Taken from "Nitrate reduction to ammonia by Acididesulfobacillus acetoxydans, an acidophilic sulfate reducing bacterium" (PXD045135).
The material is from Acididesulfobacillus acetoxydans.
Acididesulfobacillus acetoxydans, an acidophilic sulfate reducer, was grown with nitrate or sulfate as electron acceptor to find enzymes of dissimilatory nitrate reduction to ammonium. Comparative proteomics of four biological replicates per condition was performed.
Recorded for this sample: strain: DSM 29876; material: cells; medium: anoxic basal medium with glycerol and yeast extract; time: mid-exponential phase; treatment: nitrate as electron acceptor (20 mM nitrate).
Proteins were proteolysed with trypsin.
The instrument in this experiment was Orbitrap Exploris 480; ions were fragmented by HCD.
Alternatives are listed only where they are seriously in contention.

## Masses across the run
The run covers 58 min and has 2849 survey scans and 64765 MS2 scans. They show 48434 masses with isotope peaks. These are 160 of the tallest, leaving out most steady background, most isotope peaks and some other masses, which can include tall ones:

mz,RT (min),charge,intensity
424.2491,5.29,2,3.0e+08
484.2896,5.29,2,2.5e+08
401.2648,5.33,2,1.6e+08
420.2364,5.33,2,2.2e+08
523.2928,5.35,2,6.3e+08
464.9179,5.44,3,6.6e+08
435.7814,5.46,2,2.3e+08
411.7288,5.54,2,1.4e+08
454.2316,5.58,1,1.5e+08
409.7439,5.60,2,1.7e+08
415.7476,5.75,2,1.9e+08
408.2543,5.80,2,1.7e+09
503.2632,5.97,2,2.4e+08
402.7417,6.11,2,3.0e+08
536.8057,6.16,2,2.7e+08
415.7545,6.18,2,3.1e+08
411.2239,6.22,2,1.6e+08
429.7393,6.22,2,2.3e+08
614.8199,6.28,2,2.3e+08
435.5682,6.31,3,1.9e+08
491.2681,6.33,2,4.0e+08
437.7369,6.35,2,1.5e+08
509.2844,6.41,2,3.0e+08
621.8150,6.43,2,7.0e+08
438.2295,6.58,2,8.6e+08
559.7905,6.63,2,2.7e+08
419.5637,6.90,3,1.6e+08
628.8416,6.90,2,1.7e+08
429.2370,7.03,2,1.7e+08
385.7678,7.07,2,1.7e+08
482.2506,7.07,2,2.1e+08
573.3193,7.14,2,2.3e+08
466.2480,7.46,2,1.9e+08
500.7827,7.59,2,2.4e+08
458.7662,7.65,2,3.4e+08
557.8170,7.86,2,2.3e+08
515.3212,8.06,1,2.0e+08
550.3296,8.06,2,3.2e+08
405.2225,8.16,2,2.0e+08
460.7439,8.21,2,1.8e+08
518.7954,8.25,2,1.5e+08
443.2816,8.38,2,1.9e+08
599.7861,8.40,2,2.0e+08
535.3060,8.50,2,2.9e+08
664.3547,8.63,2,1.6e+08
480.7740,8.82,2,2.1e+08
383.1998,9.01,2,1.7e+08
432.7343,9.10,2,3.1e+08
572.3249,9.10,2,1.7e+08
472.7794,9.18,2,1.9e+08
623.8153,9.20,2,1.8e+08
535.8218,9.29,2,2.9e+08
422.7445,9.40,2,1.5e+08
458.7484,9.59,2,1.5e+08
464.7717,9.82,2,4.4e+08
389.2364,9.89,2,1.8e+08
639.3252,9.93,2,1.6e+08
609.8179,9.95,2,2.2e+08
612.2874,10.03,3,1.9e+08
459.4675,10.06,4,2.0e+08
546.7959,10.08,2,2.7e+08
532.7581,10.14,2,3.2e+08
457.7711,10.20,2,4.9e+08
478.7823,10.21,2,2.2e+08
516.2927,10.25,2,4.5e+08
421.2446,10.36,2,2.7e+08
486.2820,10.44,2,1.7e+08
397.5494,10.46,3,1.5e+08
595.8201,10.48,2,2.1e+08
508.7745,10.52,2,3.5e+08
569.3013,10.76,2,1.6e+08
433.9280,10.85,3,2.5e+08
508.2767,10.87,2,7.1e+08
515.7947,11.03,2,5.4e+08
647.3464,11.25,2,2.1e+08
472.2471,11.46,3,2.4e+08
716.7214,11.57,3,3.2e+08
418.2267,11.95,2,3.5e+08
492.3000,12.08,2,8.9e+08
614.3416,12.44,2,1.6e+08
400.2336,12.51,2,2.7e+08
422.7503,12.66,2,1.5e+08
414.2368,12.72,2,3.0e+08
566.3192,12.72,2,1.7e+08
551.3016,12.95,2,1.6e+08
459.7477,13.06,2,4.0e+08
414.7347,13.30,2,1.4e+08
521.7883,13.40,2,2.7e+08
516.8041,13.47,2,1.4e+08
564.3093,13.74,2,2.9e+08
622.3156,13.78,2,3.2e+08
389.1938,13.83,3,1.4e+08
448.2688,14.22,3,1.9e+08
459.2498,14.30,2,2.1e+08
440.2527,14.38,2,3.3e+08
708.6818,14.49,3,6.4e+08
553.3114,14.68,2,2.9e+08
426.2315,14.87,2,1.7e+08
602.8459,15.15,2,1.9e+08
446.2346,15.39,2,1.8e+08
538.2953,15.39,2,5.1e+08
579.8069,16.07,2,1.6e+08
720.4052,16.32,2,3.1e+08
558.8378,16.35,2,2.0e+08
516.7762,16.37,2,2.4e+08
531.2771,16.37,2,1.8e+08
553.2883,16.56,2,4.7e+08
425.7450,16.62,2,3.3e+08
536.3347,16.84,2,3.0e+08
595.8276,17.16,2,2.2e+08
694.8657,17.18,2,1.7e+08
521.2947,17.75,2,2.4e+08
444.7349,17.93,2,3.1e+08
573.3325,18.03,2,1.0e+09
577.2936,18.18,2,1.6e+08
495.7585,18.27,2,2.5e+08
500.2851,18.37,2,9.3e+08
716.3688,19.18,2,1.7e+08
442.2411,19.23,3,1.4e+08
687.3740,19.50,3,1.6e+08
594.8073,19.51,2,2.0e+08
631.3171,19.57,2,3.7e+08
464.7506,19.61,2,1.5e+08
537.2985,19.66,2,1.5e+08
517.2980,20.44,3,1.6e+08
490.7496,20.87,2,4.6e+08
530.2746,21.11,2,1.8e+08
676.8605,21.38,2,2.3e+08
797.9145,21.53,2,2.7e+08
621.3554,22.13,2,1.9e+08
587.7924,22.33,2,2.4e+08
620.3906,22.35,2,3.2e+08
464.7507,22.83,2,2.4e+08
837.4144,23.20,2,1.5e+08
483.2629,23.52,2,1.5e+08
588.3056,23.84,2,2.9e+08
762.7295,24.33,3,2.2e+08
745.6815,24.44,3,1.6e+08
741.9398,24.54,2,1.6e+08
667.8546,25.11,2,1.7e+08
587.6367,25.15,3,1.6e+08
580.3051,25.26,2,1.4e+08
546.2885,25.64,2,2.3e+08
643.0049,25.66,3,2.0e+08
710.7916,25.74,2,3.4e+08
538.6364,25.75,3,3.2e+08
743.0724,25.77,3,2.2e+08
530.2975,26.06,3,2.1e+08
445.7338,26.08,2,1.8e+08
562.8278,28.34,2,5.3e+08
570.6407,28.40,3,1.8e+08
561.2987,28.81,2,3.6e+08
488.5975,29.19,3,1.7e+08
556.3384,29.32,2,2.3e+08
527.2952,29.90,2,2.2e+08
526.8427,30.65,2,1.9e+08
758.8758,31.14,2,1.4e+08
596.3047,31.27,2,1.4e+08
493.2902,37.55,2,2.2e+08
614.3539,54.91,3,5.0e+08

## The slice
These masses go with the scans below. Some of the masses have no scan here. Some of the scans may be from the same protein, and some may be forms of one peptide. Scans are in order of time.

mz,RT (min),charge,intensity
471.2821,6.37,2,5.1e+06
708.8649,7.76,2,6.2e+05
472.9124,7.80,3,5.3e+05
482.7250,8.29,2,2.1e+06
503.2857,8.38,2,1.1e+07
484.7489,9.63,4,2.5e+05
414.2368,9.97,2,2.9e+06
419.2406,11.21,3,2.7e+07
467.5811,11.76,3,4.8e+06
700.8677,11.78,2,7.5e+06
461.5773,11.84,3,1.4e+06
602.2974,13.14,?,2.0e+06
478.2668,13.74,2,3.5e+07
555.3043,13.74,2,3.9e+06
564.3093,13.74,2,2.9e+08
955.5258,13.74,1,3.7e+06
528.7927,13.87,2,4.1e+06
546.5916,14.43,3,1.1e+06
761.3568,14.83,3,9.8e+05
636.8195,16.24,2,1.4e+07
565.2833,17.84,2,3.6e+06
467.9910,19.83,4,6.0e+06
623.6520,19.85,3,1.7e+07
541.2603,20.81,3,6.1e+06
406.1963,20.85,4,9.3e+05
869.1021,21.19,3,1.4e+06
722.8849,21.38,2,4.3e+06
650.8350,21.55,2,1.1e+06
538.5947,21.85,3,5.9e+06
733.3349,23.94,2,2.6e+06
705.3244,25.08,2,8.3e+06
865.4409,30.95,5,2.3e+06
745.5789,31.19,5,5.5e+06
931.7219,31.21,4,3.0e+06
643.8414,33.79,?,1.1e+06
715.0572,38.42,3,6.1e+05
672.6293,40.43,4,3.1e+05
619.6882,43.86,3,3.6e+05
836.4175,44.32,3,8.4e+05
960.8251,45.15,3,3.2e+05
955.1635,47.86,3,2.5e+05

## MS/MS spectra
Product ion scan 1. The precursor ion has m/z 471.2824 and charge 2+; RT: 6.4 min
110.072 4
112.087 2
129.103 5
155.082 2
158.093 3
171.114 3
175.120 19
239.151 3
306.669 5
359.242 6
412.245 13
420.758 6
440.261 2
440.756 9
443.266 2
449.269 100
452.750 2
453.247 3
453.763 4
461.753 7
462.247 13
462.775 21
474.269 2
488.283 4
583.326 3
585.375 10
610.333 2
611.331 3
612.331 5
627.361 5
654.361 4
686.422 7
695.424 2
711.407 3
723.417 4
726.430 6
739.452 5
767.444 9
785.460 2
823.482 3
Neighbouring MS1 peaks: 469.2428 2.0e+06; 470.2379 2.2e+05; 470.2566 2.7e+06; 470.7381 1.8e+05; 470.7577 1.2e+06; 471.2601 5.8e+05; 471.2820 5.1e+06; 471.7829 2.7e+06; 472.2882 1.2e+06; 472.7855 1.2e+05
Candidate: TPVREAIR (low); else TPVREALR (low)
The I/L forms fit the peaks equally well.
Matched peaks for the leading candidate:
mz,ion
175.12,y1
412.25,y7-NH3^2
767.44,b7
726.43,y6-NH3
359.24,y3
420.76,y7^2
739.45,a7
627.36,y5-NH3
488.28,y4
654.36,b6
823.48,y7-NH3
158.09,y1-NH3
171.11,a2
583.33,b5
112.09,immonium R-NH3

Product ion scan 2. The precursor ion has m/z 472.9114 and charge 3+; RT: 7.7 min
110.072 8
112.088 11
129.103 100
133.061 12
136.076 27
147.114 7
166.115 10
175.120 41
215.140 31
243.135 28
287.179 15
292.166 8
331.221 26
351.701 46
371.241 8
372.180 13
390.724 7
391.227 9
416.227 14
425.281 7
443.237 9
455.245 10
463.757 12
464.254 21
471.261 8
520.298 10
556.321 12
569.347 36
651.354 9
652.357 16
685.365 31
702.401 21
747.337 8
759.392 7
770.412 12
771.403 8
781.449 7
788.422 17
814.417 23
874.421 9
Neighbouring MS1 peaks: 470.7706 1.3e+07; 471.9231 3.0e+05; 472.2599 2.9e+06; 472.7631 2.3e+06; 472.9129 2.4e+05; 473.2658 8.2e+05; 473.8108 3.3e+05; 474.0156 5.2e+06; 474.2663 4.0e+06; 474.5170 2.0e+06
Candidate: KAGVDM[Oxidation]ETPTPVR (high)
Matched peaks:
mz,ion
175.12,y1
569.35,y5
112.09,immonium R-NH3
747.34,b7
471.26,b5
371.24,y3

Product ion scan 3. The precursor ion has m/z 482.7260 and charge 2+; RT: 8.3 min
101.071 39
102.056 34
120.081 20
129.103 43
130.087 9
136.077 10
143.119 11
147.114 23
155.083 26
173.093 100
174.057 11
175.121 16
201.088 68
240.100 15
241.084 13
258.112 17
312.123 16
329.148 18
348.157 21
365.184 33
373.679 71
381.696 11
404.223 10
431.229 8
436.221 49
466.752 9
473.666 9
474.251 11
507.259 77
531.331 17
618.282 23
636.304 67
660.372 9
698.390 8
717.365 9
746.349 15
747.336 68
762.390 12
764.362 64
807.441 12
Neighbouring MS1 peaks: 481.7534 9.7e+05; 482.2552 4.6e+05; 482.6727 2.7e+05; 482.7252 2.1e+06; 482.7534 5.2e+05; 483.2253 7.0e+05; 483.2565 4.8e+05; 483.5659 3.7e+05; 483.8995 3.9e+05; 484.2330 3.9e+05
Candidate: AEQEAAW[Dioxidation]K (high)
Matched peaks:
mz,ion
173.09,a2
507.26,y4
373.68,y6-H2O^2
747.34,y6-NH3
201.09,b2
636.30,y5
764.36,y6
436.22,y3
129.10,y1-H2O
101.07,immonium Q
102.06,immonium E
365.18,y2
147.11,y1
348.16,y2-NH3
329.15,b3
258.11,internal EQ
312.12,b3-NH3
746.35,y6-H2O
240.10,internal EQ-H2O
130.09,y1-NH3

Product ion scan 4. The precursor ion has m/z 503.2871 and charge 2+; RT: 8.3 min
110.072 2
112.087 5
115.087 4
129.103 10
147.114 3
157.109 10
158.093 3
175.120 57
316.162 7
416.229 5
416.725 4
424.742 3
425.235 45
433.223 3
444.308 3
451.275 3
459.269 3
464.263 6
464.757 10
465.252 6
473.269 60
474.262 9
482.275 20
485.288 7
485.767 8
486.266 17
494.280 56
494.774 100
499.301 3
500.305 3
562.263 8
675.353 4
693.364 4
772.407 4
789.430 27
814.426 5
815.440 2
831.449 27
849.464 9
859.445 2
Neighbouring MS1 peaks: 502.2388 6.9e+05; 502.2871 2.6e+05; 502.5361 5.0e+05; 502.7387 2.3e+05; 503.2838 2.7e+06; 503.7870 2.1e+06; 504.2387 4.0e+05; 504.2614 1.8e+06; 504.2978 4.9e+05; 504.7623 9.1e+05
Candidate: RFEELRR (high)
Matched peaks:
mz,ion
494.77,precursor-NH3^2
175.12,y1
494.28,precursor-H2O^2
425.24,y6^2
831.45,b6
157.11,y1-H2O
849.46,y6
562.26,b4
814.43,b6-NH3
112.09,immonium R-NH3
416.23,b6^2
416.73,y6-NH3^2
675.35,b5
444.31,y3
158.09,y1-NH3
433.22,b3

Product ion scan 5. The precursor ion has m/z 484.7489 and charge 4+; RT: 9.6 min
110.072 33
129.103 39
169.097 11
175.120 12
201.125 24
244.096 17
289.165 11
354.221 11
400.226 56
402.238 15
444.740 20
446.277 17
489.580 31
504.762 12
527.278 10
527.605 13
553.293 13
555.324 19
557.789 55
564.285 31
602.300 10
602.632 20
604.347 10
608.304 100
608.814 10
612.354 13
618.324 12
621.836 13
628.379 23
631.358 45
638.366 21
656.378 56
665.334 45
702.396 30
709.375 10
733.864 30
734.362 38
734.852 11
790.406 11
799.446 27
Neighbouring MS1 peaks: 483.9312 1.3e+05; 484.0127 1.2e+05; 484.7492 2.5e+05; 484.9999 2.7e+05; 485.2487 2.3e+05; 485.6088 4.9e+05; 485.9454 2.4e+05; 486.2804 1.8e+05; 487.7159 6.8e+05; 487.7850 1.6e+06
Candidate: LDQLHNTPENRVTEGGR (very high)
Matched peaks:
mz,ion
557.79,y10^2
665.33,y12^2
734.36,y13^2 13C
110.07,immonium H
489.58,y13^3
733.86,y13^2
201.13,a2
444.74,y8^2
244.10,internal DQ
175.12,y1
618.32,y6
289.17,y3
790.41,y14^2
709.38,b12^2
527.28,y14^3

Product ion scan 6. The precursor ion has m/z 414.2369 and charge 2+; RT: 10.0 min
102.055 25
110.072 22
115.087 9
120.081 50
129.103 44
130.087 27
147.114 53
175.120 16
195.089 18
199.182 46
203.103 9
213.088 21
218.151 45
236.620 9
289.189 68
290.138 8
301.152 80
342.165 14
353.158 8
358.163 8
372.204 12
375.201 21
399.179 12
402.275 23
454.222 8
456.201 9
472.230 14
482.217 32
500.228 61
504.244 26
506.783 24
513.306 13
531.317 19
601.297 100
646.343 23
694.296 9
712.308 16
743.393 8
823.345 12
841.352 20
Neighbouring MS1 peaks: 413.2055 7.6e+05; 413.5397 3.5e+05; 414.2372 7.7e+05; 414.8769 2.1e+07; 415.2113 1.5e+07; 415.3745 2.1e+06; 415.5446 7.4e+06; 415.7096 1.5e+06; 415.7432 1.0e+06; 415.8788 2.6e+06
Candidate: LIPEAER (high)
Matched peaks:
mz,ion
601.30,y5
301.15,y5^2
199.18,a2
504.24,y4
102.06,immonium E
375.20,y3
175.12,y1
Probable co-eluting peptide: FGHGTPDEIAAK, 3+, precursor 414.88. Ions: y1 147.11, y2 218.15, y3 289.19, b4 399.18, y4 402.28, b5 500.23, y5 531.32, y6 646.34, b7 712.31, y7 743.39, b8 841.35

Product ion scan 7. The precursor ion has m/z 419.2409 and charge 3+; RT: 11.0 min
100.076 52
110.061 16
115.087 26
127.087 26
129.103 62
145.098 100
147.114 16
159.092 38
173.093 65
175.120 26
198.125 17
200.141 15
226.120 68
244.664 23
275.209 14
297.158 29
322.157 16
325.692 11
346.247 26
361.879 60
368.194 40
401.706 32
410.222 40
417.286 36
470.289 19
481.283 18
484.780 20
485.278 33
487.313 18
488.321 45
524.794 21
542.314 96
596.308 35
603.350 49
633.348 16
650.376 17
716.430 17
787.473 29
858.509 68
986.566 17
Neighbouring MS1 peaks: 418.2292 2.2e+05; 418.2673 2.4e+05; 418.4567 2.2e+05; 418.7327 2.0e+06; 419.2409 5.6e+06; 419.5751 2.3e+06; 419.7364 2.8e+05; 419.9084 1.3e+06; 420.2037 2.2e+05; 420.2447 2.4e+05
Candidate: ATPQAALDAAAKK (very high)
Matched peaks:
mz,ion
145.10,a2
542.31,y11^2
226.12,internal PQ
858.51,y9
173.09,b2
129.10,y1-H2O
361.88,y11^3
603.35,y6
488.32,y5
368.19,internal PQAA
417.29,y4
596.31,internal PQAALD
485.28,y10-NH3^2
787.47,y8
297.16,internal PQA
346.25,y3
244.66,y5^2
484.78,y10-H2O^2
481.28,internal PQAAL
716.43,y7
986.57,y10
198.13,internal PQ-CO
147.11,y1
200.14,internal AK
275.21,y2

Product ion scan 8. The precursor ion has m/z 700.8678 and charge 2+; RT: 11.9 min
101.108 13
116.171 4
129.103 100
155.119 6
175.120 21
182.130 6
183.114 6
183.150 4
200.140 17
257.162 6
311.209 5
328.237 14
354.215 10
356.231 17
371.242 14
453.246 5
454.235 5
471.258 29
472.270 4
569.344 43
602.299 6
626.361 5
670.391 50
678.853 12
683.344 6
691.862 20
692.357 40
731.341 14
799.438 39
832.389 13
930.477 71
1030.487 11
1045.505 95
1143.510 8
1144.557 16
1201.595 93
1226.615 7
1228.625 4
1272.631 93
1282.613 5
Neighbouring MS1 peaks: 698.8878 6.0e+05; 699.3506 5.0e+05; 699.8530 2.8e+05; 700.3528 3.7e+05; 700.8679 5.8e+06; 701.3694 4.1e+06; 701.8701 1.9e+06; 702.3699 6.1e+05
Relative to scan 2, the neutral mass is about 15.99 Da lighter. Shared peaks include scan 2's b5, y1, y3 and y5. Shifted by that mass: scan 2's b7 to 731.34.
Candidate: KAGVDMETPTPVR (very high)
Matched peaks:
mz,ion
1045.51,y9
1272.63,y12
1201.60,y11
930.48,y8
670.39,y6
569.34,y5
692.36,precursor-NH3^2
799.44,y7
471.26,b5
175.12,y1
691.86,precursor-H2O^2
200.14,b2
356.23,b4
328.24,a4
731.34,b7
371.24,y3
101.11,a1
832.39,b8
1030.49,b10
354.22,y3-NH3
1226.62,b12
602.30,b6
257.16,b3
182.13,b2-H2O
183.11,b2-NH3
453.25,b5-H2O
454.24,b5-NH3

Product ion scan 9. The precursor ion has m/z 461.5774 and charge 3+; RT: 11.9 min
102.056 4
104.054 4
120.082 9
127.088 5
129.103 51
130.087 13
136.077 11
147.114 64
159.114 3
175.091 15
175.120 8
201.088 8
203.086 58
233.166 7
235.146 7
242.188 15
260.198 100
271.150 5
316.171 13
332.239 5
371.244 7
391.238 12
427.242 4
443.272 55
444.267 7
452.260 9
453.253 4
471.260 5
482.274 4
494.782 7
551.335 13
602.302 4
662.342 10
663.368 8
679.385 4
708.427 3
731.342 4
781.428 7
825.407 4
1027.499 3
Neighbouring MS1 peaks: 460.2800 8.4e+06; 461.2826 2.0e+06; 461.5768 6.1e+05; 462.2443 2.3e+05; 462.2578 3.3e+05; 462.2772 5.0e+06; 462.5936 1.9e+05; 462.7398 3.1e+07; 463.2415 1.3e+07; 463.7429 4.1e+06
Candidate: not identified

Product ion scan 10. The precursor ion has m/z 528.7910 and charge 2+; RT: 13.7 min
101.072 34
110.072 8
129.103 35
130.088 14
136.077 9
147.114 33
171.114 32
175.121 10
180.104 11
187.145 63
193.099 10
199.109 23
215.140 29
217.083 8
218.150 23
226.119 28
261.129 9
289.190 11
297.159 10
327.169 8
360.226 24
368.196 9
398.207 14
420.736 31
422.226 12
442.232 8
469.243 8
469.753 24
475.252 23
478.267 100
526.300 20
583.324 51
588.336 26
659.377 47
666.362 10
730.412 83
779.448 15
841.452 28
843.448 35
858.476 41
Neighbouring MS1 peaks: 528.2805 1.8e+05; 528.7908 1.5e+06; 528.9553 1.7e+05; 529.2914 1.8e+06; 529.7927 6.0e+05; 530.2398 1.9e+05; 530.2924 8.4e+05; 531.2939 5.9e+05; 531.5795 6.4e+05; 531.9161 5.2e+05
Relative to scan 7, the neutral mass is about 199.13 Da lighter. Shared peaks include that scan's y1. Shifted by that mass: that scan's y4 to 218.15 (y2 here), y5 to 289.19 (y3 here), y8 to 588.34 (y6 here), y9 to 659.38 (y7 here).
Candidate: TPQAALDAAAK (very high)
Matched peaks:
mz,ion
478.27,y10^2
730.41,y8
659.38,y7
858.48,y9
129.10,y1-H2O
101.07,immonium Q
147.11,y1
171.11,a2
420.74,y9-H2O^2
226.12,internal PQ
841.45,y9-NH3
588.34,y6
360.23,y4
469.75,y10-NH3^2
475.25,y5
218.15,y2
199.11,b2
130.09,y1-NH3
398.21,b4
289.19,y3
297.16,internal PQA
368.20,internal PQAA
327.17,b3
469.24,b5

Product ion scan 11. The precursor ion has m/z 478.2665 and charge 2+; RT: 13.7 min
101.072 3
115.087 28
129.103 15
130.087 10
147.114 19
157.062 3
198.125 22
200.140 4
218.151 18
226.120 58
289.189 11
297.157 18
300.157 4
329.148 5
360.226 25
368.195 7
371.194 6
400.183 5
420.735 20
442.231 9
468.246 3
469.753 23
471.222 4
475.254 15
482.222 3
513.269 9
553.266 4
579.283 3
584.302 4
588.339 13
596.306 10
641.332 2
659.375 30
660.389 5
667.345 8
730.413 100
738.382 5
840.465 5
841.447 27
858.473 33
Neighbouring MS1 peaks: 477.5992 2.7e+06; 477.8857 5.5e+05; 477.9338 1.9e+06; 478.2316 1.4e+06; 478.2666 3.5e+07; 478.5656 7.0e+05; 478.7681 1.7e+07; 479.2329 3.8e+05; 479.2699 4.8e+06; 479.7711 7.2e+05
Compared with scan 10, this peptide measures about 101.05 Da lighter. Recurring here: that scan's y2, y3, y4, y5, y6, y7, y8 and y9. Moved by the same mass: that scan's b3 to 226.12 (b2 here), b4 to 297.16 (b3 here), b5 to 368.20 (b4 here).
Candidate: PQAALDAAAK (very high)
Matched peaks:
mz,ion
730.41,y8
226.12,b2
858.47,y9
659.38,y7
841.45,y9-NH3
360.23,y4
469.75,precursor-NH3^2
198.13,a2
420.74,y9-H2O^2
147.11,y1
218.15,y2
297.16,b3
475.25,y5
129.10,y1-H2O
588.34,y6
289.19,y3
596.31,b6
130.09,y1-NH3
667.35,b7
368.20,b4
371.19,internal AALD
840.47,y9-H2O
329.15,internal DAAA
738.38,b8
300.16,internal ALD
200.14,y2-H2O
101.07,immonium Q
579.28,b6-NH3

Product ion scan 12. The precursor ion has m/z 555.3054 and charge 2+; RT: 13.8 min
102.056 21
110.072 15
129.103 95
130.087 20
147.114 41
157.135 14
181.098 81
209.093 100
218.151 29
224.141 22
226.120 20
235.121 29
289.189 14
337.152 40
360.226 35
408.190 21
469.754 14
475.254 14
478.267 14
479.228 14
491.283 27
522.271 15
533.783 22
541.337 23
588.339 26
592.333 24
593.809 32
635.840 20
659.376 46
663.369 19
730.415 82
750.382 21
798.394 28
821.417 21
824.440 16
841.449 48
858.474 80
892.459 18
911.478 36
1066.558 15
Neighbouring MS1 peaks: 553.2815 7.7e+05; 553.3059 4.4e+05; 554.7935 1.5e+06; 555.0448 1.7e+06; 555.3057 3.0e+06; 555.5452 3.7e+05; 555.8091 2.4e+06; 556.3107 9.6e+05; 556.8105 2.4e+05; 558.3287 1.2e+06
Compared with scan 10, this peptide measures about 53.03 Da heavier. The peaks in common include that scan's y3, y4, y5, y6, y7, y8, y9 and y10^2. Moved by the same mass: scan 10's b5 to 522.27 (b6 here).
Candidate: AT[Dehydrated]PQAALDAAAK (high)
Matched peaks:
mz,ion
129.10,y1-H2O
730.42,y8
181.10,internal T[Dehydrated]P
858.47,y9
841.45,y9-NH3
659.38,y7
147.11,y1
360.23,y4
218.15,y2
588.34,y6
224.14,a3
821.42,b9
750.38,b8
130.09,y1-NH3
226.12,internal PQ
892.46,b10
522.27,b6
289.19,y3
469.75,y10-NH3^2
475.25,y5
478.27,y10^2

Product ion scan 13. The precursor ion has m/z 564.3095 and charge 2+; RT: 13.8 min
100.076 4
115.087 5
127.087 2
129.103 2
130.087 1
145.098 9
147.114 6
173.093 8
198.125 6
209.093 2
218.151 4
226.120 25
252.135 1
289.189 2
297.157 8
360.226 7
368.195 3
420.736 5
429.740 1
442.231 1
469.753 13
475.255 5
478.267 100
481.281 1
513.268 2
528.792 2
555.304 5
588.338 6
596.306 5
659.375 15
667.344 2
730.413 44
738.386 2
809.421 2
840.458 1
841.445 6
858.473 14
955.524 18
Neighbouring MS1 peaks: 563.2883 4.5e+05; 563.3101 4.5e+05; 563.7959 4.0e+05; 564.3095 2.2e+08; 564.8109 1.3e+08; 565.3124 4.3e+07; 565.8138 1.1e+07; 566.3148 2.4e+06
Against scan 12, the neutral mass is about 18.01 Da heavier. Shared peaks include that scan's y3, y4, y5, y6, y7, y8, y9 and y10^2.
Candidate: ATPQAALDAAAK (very high)
Matched peaks:
mz,ion
478.27,y10^2
730.41,y8
226.12,internal PQ
955.52,y10
659.38,y7
858.47,y9
469.75,y10-NH3^2
145.10,a2
173.09,b2
297.16,internal PQA
360.23,y4
147.11,y1
841.45,y9-NH3
198.13,internal PQ-CO
588.34,y6
475.26,y5
596.31,internal PQAALD
420.74,y9-H2O^2
555.30,precursor-H2O^2
218.15,y2
368.20,internal PQAA
129.10,y1-H2O
289.19,y3
528.79,y11^2
429.74,y9^2
130.09,y1-NH3
252.14,b3-H2O
840.46,y9-H2O
481.28,internal PQAAL

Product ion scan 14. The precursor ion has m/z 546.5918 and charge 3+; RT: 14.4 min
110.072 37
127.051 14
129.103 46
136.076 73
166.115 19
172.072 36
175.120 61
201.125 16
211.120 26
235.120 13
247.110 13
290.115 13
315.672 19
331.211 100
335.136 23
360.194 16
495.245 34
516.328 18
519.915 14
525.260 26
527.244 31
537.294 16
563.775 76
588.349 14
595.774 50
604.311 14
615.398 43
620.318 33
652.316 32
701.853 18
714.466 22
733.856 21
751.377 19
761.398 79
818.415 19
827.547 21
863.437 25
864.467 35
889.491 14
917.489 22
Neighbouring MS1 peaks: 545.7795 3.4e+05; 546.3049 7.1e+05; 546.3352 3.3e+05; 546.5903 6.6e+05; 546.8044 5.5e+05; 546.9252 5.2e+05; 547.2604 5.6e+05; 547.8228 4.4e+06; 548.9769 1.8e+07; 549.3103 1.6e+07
Candidate: GNYLHFM[Oxidation]ESPDRR (very high)
Matched peaks:
mz,ion
563.78,y9-CH4SO^2
136.08,immonium Y
175.12,y1
595.77,y9^2
110.07,immonium H
172.07,b2
495.25,y8-CH4SO^2
620.32,y10-CH4SO^2
652.32,y10^2
527.24,y8^2
525.26,precursor-CH4SO^3
335.14,b3
166.12,y2^2
315.67,y5^2
Probable co-eluting peptide: ARLFGTDGVR, 2+, precursor 546.30. Ions: y3 331.21, y6 604.31, y7 751.38, b7 761.40, b8 818.42, y8 864.47, b9 917.49

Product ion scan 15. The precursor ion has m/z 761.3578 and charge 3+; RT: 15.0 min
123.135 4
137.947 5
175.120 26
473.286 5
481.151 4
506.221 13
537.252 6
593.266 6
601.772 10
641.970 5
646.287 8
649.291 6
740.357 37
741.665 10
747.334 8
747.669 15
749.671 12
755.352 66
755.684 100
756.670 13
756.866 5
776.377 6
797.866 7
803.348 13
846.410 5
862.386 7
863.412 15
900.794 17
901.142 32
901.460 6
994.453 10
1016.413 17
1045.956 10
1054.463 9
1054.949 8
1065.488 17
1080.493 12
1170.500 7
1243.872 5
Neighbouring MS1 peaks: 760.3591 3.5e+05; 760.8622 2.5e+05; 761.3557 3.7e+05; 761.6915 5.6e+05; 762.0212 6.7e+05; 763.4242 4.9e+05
Candidate: MRRDEDNREPLYQGMTDR (high)
Matched peaks:
mz,ion
755.68,precursor-NH3^3
755.35,precursor-H2O^3
740.36,y12^2
175.12,y1
803.35,b6
1080.49,y9
1045.96,b17-NH3^2
601.77,b9^2
1054.46,b17^2
862.39,y14^2
797.87,y13^2
593.27,b9-NH3^2
537.25,b8^2

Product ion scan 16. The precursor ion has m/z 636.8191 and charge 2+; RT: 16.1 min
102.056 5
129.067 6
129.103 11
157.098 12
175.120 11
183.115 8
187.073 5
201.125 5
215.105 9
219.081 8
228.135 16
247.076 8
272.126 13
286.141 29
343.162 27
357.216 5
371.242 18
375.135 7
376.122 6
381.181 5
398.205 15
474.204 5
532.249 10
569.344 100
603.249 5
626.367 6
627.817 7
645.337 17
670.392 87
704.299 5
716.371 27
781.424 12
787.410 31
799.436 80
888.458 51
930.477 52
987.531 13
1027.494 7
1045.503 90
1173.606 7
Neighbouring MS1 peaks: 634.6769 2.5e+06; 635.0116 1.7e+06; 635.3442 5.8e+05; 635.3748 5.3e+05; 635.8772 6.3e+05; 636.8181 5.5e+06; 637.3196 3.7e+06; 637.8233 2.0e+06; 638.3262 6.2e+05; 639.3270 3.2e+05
Against scan 8, the neutral mass is about 128.10 Da lighter. Shared peaks include that scan's y1, y3, y5, y6, y7, y8 and y9. Shifted by that mass: that scan's b3 to 129.07 (b2 here), b4 to 228.14 (b3 here), b5 to 343.16 (b4 here), b6 to 474.20 (b5 here), b7 to 603.25 (b6 here).
Candidate: AGVDMETPTPVR (very high)
Matched peaks:
mz,ion
569.34,y5
1045.50,y9
670.39,y6
799.44,y7
930.48,y8
343.16,b4
371.24,y3
228.14,b3
272.13,internal GVD
781.42,y7-H2O
175.12,y1
215.11,internal VD
247.08,internal DM
219.08,internal DM-CO
1027.49,y9-H2O
627.82,precursor-H2O^2
129.07,b2
376.12,internal DME
474.20,b5
102.06,immonium E
704.30,b7
603.25,b6
Probable co-eluting peptide: VGEVTAALNGEGR, 2+, precursor 636.83. Ions: b2 157.10, b3 286.14, y5 532.25, y6 645.34, y7 716.37, y8 787.41, y9 888.46, y10 987.53

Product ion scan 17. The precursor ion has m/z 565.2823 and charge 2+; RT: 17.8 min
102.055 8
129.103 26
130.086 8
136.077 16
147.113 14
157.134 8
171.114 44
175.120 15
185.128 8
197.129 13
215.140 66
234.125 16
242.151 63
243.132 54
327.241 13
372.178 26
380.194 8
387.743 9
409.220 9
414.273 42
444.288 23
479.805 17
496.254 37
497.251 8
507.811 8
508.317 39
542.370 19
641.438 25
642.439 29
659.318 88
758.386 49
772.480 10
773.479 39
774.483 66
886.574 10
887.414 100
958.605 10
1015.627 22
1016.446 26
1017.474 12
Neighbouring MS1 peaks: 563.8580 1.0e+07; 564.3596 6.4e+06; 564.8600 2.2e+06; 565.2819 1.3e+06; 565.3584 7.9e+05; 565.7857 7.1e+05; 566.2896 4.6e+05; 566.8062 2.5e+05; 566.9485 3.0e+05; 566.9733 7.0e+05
Candidate: LEEVYSYAR (very high)
Matched peaks:
mz,ion
659.32,y5
215.14,a2
243.13,b2
758.39,y6
496.25,y4
372.18,b3
136.08,immonium Y
175.12,y1
409.22,y3
102.06,immonium E
Probable co-eluting peptide: LGALMVKPGLK, 2+, precursor 563.86. Ions: y1 147.11, b2 171.11, b3 242.15, y4 414.27, y5 542.37, y6 641.44, y7 772.48

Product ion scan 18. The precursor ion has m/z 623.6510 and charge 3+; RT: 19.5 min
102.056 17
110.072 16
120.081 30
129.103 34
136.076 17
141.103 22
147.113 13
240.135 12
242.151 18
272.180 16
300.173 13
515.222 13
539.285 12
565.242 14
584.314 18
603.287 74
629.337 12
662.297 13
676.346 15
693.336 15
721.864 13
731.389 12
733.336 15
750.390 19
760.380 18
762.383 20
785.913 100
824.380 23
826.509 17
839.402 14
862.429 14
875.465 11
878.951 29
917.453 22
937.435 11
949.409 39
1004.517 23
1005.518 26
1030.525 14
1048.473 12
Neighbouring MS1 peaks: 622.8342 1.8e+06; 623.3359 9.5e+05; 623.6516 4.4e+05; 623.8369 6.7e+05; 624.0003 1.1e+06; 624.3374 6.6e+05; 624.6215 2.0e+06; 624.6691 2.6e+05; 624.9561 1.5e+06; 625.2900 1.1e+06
Candidate: VRQEAFEGLYHTYQK (very high)
Matched peaks:
mz,ion
129.10,y1-H2O
120.08,immonium F
917.45,b8
584.31,b5
102.06,immonium E
136.08,immonium Y
110.07,immonium H
676.35,y5
839.40,y6
1030.53,b9
147.11,y1
731.39,b6
539.29,y4
Probable co-eluting peptide: RQDDFASEVMKEM[Oxidation]NR, 3+, precursor 624.62. Ions: b4 515.22, y4 565.24, b5 662.30, y5 693.34, y6 824.38, b8 949.41, b9 1048.47

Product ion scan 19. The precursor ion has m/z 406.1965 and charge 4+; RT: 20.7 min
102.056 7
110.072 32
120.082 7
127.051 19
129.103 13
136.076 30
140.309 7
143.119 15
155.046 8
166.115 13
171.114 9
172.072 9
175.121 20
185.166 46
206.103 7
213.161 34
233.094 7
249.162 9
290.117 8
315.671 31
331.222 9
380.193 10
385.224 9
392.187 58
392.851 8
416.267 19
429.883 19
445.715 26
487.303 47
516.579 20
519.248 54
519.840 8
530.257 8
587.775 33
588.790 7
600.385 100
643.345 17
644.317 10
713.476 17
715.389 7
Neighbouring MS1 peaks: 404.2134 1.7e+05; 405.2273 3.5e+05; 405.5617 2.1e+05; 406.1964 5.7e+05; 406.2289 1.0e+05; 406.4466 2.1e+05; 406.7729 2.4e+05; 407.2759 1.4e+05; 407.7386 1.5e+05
Relative to scan 14, this peptide measures about 16.00 Da lighter. Shared peaks include scan 14's b2, y1, y2^2 and y5^2. Moved by the same mass, divided by the ion's charge: scan 14's y8^2 to 519.25, y9^2 to 587.78, y10^2 to 644.32.
Candidate: GNYLHFMESPDRR (very high)
Matched peaks:
mz,ion
392.19,y9^3
519.25,y8^2
587.78,y9^2
110.07,immonium H
315.67,y5^2
136.08,immonium Y
445.72,y7^2
175.12,y1
429.88,y10^3
166.12,y2^2
380.19,y6^2
644.32,y10^2
172.07,b2
331.22,y2
155.05,b2-NH3
102.06,immonium E
120.08,immonium F

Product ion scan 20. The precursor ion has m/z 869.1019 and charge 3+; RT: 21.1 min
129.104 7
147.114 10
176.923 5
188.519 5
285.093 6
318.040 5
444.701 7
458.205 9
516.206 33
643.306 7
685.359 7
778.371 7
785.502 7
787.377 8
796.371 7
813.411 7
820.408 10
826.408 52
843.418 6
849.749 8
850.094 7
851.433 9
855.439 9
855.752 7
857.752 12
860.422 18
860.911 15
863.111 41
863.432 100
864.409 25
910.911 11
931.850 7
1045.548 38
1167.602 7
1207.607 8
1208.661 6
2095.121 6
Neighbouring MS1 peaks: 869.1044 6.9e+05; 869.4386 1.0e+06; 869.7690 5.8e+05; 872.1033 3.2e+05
Candidate: RDEDNREPLYQGMTDRAGALAVK (low)
Matched peaks:
mz,ion
863.43,precursor-NH3^3
863.11,precursor-H2O^3
1045.55,y19^2
516.21,b4
910.91,b15^2
147.11,y1
458.21,b7^2
129.10,y1-H2O
785.50,y8
1167.60,y21^2

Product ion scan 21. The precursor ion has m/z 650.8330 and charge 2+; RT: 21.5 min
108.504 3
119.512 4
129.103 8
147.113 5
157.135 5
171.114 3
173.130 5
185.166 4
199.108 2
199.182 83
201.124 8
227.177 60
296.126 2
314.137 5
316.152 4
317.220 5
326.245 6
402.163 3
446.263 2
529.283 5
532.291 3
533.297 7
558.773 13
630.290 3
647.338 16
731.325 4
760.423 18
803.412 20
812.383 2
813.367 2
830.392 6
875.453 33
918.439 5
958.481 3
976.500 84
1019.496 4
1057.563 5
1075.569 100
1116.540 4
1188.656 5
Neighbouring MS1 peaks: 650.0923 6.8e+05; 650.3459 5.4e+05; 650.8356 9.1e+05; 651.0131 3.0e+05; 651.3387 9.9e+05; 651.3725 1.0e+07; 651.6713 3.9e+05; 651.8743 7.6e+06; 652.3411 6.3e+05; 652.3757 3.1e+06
Candidate: AIPTDPGMTLER (high)
Matched peaks:
mz,ion
803.41,y7
558.77,y10^2
918.44,y8
157.14,a2
1019.50,y9
1116.54,y10
Probable co-eluting peptide: LIVTDINSEAVK, 2+, precursor 651.37. Ions: y1 147.11, b2 227.18, y3 317.22, b3 326.25, y4 446.26, y5 533.30, y6 647.34, y7 760.42, y8 875.45, y9 976.50, y10 1075.57, y11 1188.66

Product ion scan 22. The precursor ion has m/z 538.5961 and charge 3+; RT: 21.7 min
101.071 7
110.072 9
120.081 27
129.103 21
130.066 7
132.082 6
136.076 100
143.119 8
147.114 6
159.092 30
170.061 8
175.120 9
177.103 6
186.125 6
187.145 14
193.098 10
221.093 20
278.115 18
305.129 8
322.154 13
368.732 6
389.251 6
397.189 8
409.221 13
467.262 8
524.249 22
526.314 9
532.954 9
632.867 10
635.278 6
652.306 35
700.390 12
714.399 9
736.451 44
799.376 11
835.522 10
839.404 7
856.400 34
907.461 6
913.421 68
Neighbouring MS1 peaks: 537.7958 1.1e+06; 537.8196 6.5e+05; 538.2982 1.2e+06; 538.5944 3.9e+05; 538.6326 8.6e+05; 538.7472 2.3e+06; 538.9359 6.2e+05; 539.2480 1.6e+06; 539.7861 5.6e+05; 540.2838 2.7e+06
Candidate: QEAFEGLYHTYQK (low)
Matched peaks:
mz,ion
136.08,immonium Y
120.08,immonium F
129.10,y1-H2O
110.07,immonium H
101.07,a1
839.40,y6
147.11,y1
Probable co-eluting peptide: YGGFQDSFR, 2+, precursor 538.75. Ions: y1 175.12, b2 221.09, b3 278.12, y3 409.22, y4 524.25, y5 652.31, y6 799.38, y7 856.40, y8 913.42

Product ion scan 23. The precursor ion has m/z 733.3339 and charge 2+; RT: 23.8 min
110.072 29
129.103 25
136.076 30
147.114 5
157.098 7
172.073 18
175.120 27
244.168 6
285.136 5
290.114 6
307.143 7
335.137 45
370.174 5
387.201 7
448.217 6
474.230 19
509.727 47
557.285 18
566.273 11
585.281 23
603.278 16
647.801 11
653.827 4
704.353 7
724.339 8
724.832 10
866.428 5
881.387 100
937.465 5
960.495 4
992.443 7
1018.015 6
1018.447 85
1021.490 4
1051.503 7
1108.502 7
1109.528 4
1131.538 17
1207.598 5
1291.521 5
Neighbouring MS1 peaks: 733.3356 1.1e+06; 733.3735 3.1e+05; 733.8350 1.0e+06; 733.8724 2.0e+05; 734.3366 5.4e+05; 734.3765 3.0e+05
Compared with scan 19, the neutral mass is about 156.10 Da lighter. Shared peaks include scan 19's b2 and y1. Shifted by that mass, divided by the ion's charge: scan 19's y9^2 to 509.73 (y8^2 here), y10^2 to 566.27 (y9^2 here).
Candidate: GNYLHFMESPDR (very high)
Matched peaks:
mz,ion
881.39,y7
1018.45,y8
509.73,y8^2
335.14,b3
136.08,immonium Y
110.07,immonium H
175.12,y1
585.28,b5
474.23,y4
557.29,a5
172.07,b2
1131.54,y9
603.28,y5
566.27,y9^2
647.80,y10^2
387.20,y3
992.44,b8
307.14,a3
448.22,b4
285.14,internal HF
370.17,y3-NH3

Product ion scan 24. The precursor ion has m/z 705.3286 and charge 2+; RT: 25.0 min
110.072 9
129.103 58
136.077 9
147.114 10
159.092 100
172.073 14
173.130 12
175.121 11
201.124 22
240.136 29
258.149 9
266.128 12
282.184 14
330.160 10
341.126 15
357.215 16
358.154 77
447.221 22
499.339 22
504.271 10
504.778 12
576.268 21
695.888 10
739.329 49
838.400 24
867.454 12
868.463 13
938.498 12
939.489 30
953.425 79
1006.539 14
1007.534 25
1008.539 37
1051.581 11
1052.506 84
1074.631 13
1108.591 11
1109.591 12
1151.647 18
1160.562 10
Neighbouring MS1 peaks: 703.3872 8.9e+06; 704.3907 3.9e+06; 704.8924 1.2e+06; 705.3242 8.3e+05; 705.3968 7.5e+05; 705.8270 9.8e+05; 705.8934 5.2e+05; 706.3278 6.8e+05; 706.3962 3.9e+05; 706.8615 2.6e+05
Candidate: NGWVDVYENEGK (very high)
Matched peaks:
mz,ion
159.09,immonium W
1052.51,y9
953.43,y8
358.15,b3
129.10,y1-H2O
739.33,y6
838.40,y7
447.22,y4
576.27,y5
341.13,b3-NH3
172.07,b2
330.16,a3
147.11,y1
136.08,immonium Y

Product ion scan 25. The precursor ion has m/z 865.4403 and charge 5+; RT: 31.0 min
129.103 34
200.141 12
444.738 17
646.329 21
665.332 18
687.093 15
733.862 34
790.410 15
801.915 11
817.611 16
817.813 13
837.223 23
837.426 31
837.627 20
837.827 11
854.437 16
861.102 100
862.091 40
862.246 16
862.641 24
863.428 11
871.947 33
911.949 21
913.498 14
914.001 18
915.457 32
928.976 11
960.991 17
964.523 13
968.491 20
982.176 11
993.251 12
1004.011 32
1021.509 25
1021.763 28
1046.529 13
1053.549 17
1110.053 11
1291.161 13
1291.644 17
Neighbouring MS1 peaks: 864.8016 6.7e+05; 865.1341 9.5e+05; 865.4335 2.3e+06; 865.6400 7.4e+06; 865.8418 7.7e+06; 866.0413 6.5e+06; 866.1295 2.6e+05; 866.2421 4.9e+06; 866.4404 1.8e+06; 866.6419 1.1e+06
Against scan 5, the neutral mass is about 2387.20 Da heavier. Recurring here: scan 5's y8^2, y12^2 and y13^2.
Candidate: AAVNEQTYKDFLAKYPSYQVALDQLHNTPENRVTEGGR (high)
Matched peaks:
mz,ion
861.10,y23^3
733.86,y13^2
871.95,b15^2
915.46,b24^3
1004.01,y18^2
911.95,y16^2
968.49,y17^2
665.33,y12^2
444.74,y8^2
1053.55,y19^2
854.44,y15^2
790.41,b14^2
200.14,internal AK
863.43,b15-NH3^2

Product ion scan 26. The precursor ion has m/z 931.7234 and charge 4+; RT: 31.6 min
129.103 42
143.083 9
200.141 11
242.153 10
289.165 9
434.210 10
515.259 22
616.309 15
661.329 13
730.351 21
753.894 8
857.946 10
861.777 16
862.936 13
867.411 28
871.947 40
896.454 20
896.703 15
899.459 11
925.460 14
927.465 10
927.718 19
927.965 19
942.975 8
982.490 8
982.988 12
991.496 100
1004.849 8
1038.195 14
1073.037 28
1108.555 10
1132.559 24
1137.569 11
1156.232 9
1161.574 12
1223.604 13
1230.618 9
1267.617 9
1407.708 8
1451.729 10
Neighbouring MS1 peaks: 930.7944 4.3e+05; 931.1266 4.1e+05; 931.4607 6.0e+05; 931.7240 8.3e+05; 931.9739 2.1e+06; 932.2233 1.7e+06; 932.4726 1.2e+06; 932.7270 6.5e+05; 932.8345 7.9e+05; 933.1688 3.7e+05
Against scan 25, the neutral mass is about 599.30 Da lighter. The peaks in common include that scan's b15^2. Moved by the same mass, divided by the ion's charge: that scan's y13^2 to 434.21 (y7^2 here), y19^2 to 753.89 (y13^2 here), y23^3 to 661.33 (y17^3 here).
Candidate: AAVNEQTYKDFLAKYPSYQVALDQLHNTPENR (very high)
Matched peaks:
mz,ion
991.50,y17^2
871.95,b15^2
1073.04,y18^2
867.41,y7
515.26,y4
730.35,y6
927.97,precursor-NH3^4 13C2
927.72,precursor-NH3^4 13C
616.31,y5
1223.60,y10
862.94,b15-H2O^2
661.33,y17^3
1161.57,y29^3
982.99,y17-NH3^2
200.14,internal AK
899.46,y15^2
1451.73,b13
242.15,b3
434.21,y7^2
1108.56,y9
927.47,precursor-NH3^4
289.17,y2
1267.62,b11
143.08,b2
1407.71,y12
753.89,y13^2
942.98,y16^2
982.49,y17-H2O^2

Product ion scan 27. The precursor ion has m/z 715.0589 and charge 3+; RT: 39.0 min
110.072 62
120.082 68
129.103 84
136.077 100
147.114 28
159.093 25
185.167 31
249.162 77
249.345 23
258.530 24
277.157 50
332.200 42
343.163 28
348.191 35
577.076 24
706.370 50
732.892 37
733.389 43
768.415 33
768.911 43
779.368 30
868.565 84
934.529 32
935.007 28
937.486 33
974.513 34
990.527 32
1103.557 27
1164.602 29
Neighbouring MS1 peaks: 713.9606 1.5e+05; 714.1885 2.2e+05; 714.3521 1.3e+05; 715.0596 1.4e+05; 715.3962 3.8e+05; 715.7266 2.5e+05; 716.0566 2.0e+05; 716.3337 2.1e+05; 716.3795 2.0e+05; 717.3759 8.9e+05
Candidate: YLAFLASGSSDYPIELLRK (high)
Matched peaks:
mz,ion
136.08,immonium Y
868.57,y7
129.10,y1-H2O
249.16,a2
120.08,immonium F
277.16,b2
733.39,y13^2 13C
768.91,y14^2 13C
332.20,internal LAF
732.89,y13^2
348.19,b3
768.42,y14^2
990.53,y18^2
147.11,y1

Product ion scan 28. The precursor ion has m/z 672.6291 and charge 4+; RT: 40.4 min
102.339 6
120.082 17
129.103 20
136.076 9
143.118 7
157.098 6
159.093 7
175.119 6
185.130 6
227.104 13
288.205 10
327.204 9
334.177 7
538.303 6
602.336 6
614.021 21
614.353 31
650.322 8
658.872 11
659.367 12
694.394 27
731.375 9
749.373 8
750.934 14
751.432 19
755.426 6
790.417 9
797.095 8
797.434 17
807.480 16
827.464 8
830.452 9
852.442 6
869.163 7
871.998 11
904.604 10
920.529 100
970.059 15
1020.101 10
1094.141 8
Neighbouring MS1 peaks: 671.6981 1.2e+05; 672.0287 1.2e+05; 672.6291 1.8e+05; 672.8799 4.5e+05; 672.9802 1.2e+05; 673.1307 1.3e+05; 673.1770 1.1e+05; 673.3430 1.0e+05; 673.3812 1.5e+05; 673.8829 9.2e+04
Candidate: VGSATSFVVPELLALEPKRFEELR (very high)
Matched peaks:
mz,ion
920.53,y15^2
614.35,y15^3 13C
694.39,y11^2
614.02,y15^3
129.10,a2
751.43,y12^2 13C
120.08,immonium F
807.48,y13^2
970.06,y16^2
750.93,y12^2
227.10,internal PE
872.00,y14^2
658.87,y10^2
288.21,y2
830.45,b9-H2O
731.38,b8-H2O
650.32,b7
334.18,internal SFV
602.34,y9^2
175.12,y1
157.10,b2
185.13,internal LA

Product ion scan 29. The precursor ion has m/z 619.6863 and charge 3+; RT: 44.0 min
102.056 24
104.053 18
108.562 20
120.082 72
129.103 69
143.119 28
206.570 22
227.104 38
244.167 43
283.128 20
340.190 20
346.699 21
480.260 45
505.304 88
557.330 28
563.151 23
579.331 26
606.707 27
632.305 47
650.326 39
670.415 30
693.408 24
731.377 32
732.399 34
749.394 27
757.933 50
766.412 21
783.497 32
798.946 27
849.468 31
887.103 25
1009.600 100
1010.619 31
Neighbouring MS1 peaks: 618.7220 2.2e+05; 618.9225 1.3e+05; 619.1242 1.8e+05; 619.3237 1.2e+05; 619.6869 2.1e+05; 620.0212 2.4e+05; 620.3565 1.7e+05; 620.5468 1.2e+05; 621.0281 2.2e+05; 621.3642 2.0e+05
Candidate: VGSATSFVVPELLALEPK (high)
Matched peaks:
mz,ion
1009.60,y9
505.30,y9^2
120.08,immonium F
129.10,a2
632.31,b7-H2O
244.17,y2
650.33,b7
227.10,internal PE
731.38,b8-H2O
783.50,y7
670.42,y6
557.33,y5
749.39,b8
798.95,y15-NH3^2
102.06,immonium E
340.19,internal PEL

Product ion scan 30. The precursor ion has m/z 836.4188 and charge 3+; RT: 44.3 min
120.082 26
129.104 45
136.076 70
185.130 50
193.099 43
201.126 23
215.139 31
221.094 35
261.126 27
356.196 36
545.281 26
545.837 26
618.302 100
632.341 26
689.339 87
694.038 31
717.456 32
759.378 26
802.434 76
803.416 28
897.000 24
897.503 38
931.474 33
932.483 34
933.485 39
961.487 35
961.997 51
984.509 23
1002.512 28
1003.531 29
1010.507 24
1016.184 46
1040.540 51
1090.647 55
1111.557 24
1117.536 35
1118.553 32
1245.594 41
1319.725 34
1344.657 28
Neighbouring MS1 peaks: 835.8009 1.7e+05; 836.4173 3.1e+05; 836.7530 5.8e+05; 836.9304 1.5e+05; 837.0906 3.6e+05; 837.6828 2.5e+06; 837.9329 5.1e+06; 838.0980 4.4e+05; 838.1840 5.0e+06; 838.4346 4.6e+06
Candidate: GLNALYYGPDVVQDAEIAGEWAR (high)
Matched peaks:
mz,ion
618.30,y5
689.34,y6
802.43,y7
136.08,immonium Y
1245.59,y11
933.49,y8 13C2
356.20,b4
1117.54,y10
932.48,y8 13C
931.47,y8
1344.66,y12
1002.51,y9
632.34,b6
984.51,y9-H2O

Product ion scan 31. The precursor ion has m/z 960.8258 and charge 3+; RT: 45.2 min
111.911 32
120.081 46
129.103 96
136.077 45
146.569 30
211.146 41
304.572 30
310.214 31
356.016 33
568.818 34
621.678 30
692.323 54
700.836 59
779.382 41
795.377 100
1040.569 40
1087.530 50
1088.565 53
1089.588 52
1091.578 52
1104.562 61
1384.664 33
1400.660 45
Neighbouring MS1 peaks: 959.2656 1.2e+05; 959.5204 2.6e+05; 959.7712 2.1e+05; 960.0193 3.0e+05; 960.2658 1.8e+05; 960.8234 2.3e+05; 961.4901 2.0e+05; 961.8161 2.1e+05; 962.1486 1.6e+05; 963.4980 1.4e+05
Candidate: QALALDELHMYDIYVPIVPEFQM[Oxidation]K at M+1 (low)
Matched peaks:
mz,ion
795.38,y6
129.10,y1-H2O
1104.56,b10-H2O
700.84,b12^2
692.32,b12-NH3^2
1091.58,b19^2
120.08,immonium F
136.08,immonium Y
1400.66,b12
211.15,internal PI
310.21,internal VPI

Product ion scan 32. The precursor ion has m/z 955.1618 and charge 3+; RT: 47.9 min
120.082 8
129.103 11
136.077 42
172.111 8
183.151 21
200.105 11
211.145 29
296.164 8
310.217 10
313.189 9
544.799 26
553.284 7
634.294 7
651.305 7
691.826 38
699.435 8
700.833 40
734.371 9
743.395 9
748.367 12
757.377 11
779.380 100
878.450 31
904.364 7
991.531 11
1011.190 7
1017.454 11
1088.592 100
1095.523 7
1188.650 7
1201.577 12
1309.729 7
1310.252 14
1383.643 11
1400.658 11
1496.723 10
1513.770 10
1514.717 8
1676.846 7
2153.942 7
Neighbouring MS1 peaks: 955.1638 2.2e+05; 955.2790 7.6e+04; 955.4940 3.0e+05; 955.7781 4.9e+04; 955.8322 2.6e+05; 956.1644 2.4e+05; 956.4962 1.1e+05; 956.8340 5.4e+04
Candidate: QALALDELHMYDIYVPIVPEFQMK (high)
Matched peaks:
mz,ion
1088.59,y9
779.38,y6
136.08,immonium Y
700.83,b12^2
691.83,b12-H2O^2
878.45,y7
211.15,internal PI
544.80,y9^2
183.15,internal PI-CO
748.37,b13-H2O^2
991.53,b9
1383.64,b12-NH3
1400.66,b12
200.11,b2
129.10,y1-H2O
757.38,b13^2
310.22,internal VPI
1496.72,b13-NH3
313.19,b3
172.11,a2
296.16,b3-NH3
120.08,immonium F
553.28,y4

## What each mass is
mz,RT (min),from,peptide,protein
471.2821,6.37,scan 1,TPVREAIR (I or L uncertain),Oligopeptidase F (A0A8S0WN92)
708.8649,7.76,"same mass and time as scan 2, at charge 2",KAGVDM[Oxidation]ETPTPVR,Oligopeptidase F (A0A8S0WN92)
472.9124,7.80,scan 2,KAGVDM[Oxidation]ETPTPVR,Oligopeptidase F (A0A8S0WN92)
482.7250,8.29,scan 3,AEQEAAW[Dioxidation]K,Bacterial extracellular solute-binding protein (A0A8S0XVX2)
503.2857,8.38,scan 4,RFEELRR,Oligopeptidase F (A0A8S0WN92)
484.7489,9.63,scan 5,LDQLHNTPENRVTEGGR,Bacterial extracellular solute-binding protein (A0A8S0XVX2)
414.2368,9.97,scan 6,LIPEAER,Oligopeptidase F (A0A8S0WN92)
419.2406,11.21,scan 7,ATPQAALDAAAKK,Bacterial extracellular solute-binding protein (A0A8S0XVX2)
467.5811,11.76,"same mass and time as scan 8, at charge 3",KAGVDMETPTPVR,Oligopeptidase F (A0A8S0WN92)
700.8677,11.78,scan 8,KAGVDMETPTPVR,Oligopeptidase F (A0A8S0WN92)
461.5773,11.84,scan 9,unassigned,-
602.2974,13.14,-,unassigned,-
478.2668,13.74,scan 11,PQAALDAAAK,Bacterial extracellular solute-binding protein (A0A8S0XVX2)
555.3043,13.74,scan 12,AT[Dehydrated]PQAALDAAAK,Bacterial extracellular solute-binding protein (A0A8S0XVX2)
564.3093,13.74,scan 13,ATPQAALDAAAK,Bacterial extracellular solute-binding protein (A0A8S0XVX2)
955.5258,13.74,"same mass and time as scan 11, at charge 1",PQAALDAAAK,Bacterial extracellular solute-binding protein (A0A8S0XVX2)
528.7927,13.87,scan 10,TPQAALDAAAK,Bacterial extracellular solute-binding protein (A0A8S0XVX2)
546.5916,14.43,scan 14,GNYLHFM[Oxidation]ESPDRR,Oligopeptidase F (A0A8S0WN92)
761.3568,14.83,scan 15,MRRDEDNREPLYQGMTDR,Oligopeptidase F (A0A8S0WN92)
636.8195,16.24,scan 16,AGVDMETPTPVR,Oligopeptidase F (A0A8S0WN92)
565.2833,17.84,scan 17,LEEVYSYAR,Oligopeptidase F (A0A8S0WN92)
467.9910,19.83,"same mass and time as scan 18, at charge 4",VRQEAFEGLYHTYQK,Oligopeptidase F (A0A8S0WN92)
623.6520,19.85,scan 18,VRQEAFEGLYHTYQK,Oligopeptidase F (A0A8S0WN92)
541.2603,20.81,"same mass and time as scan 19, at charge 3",GNYLHFMESPDRR,Oligopeptidase F (A0A8S0WN92)
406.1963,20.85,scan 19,GNYLHFMESPDRR,Oligopeptidase F (A0A8S0WN92)
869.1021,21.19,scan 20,RDEDNREPLYQGMTDRAGALAVK (uncertain),"Oligopeptidase F (A0A8S0WN92), if the peptide is right"
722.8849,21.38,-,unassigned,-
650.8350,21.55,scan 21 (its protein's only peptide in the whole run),AIPTDPGMTLER,DNA-directed DNA polymerase (A0A8S0WPZ3) (rests on one peptide)
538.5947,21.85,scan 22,QEAFEGLYHTYQK (uncertain),"Oligopeptidase F (A0A8S0WN92), if the peptide is right"
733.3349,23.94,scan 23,GNYLHFMESPDR,Oligopeptidase F (A0A8S0WN92)
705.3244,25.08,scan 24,NGWVDVYENEGK,Oligopeptidase F (A0A8S0WN92)
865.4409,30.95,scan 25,AAVNEQTYKDFLAKYPSYQVALDQLHNTPENRVTEGGR,Bacterial extracellular solute-binding protein (A0A8S0XVX2)
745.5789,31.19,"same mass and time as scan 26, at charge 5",AAVNEQTYKDFLAKYPSYQVALDQLHNTPENR,Bacterial extracellular solute-binding protein (A0A8S0XVX2)
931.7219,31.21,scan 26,AAVNEQTYKDFLAKYPSYQVALDQLHNTPENR,Bacterial extracellular solute-binding protein (A0A8S0XVX2)
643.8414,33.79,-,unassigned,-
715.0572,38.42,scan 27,YLAFLASGSSDYPIELLRK,Oligopeptidase F (A0A8S0WN92)
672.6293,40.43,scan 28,VGSATSFVVPELLALEPKRFEELR,Oligopeptidase F (A0A8S0WN92)
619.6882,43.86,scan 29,VGSATSFVVPELLALEPK,Oligopeptidase F (A0A8S0WN92)
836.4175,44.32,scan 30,GLNALYYGPDVVQDAEIAGEWAR,Oligopeptidase F (A0A8S0WN92)
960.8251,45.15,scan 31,QALALDELHMYDIYVPIVPEFQM[Oxidation]K at M+1 (uncertain),"Oligopeptidase F (A0A8S0WN92), if the peptide is right"
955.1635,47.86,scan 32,QALALDELHMYDIYVPIVPEFQMK,Oligopeptidase F (A0A8S0WN92)

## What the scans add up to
- Scans 1, 2, 4, 6, 8, 14, 15, 16, 17, 18, 19, 23, 24, 27, 28, 29, 30 and 32: 16 peptides of Oligopeptidase F (DEACI_1797, A0A8S0WN92). These scans cover residues 40-46, 72-98, 106-130, 200-227, 293-316, 347-358, 491-513 and 551-585 of its 603 residues. Scans 20, 22 and 31 may belong here too.
- Scans 3, 5, 7, 10, 11, 12, 13, 25 and 26: 8 peptides of Bacterial extracellular solute-binding protein (DEACI_1310, A0A8S0XVX2). These scans cover residues 330-337, 363-400 and 423-435 of its 450 residues.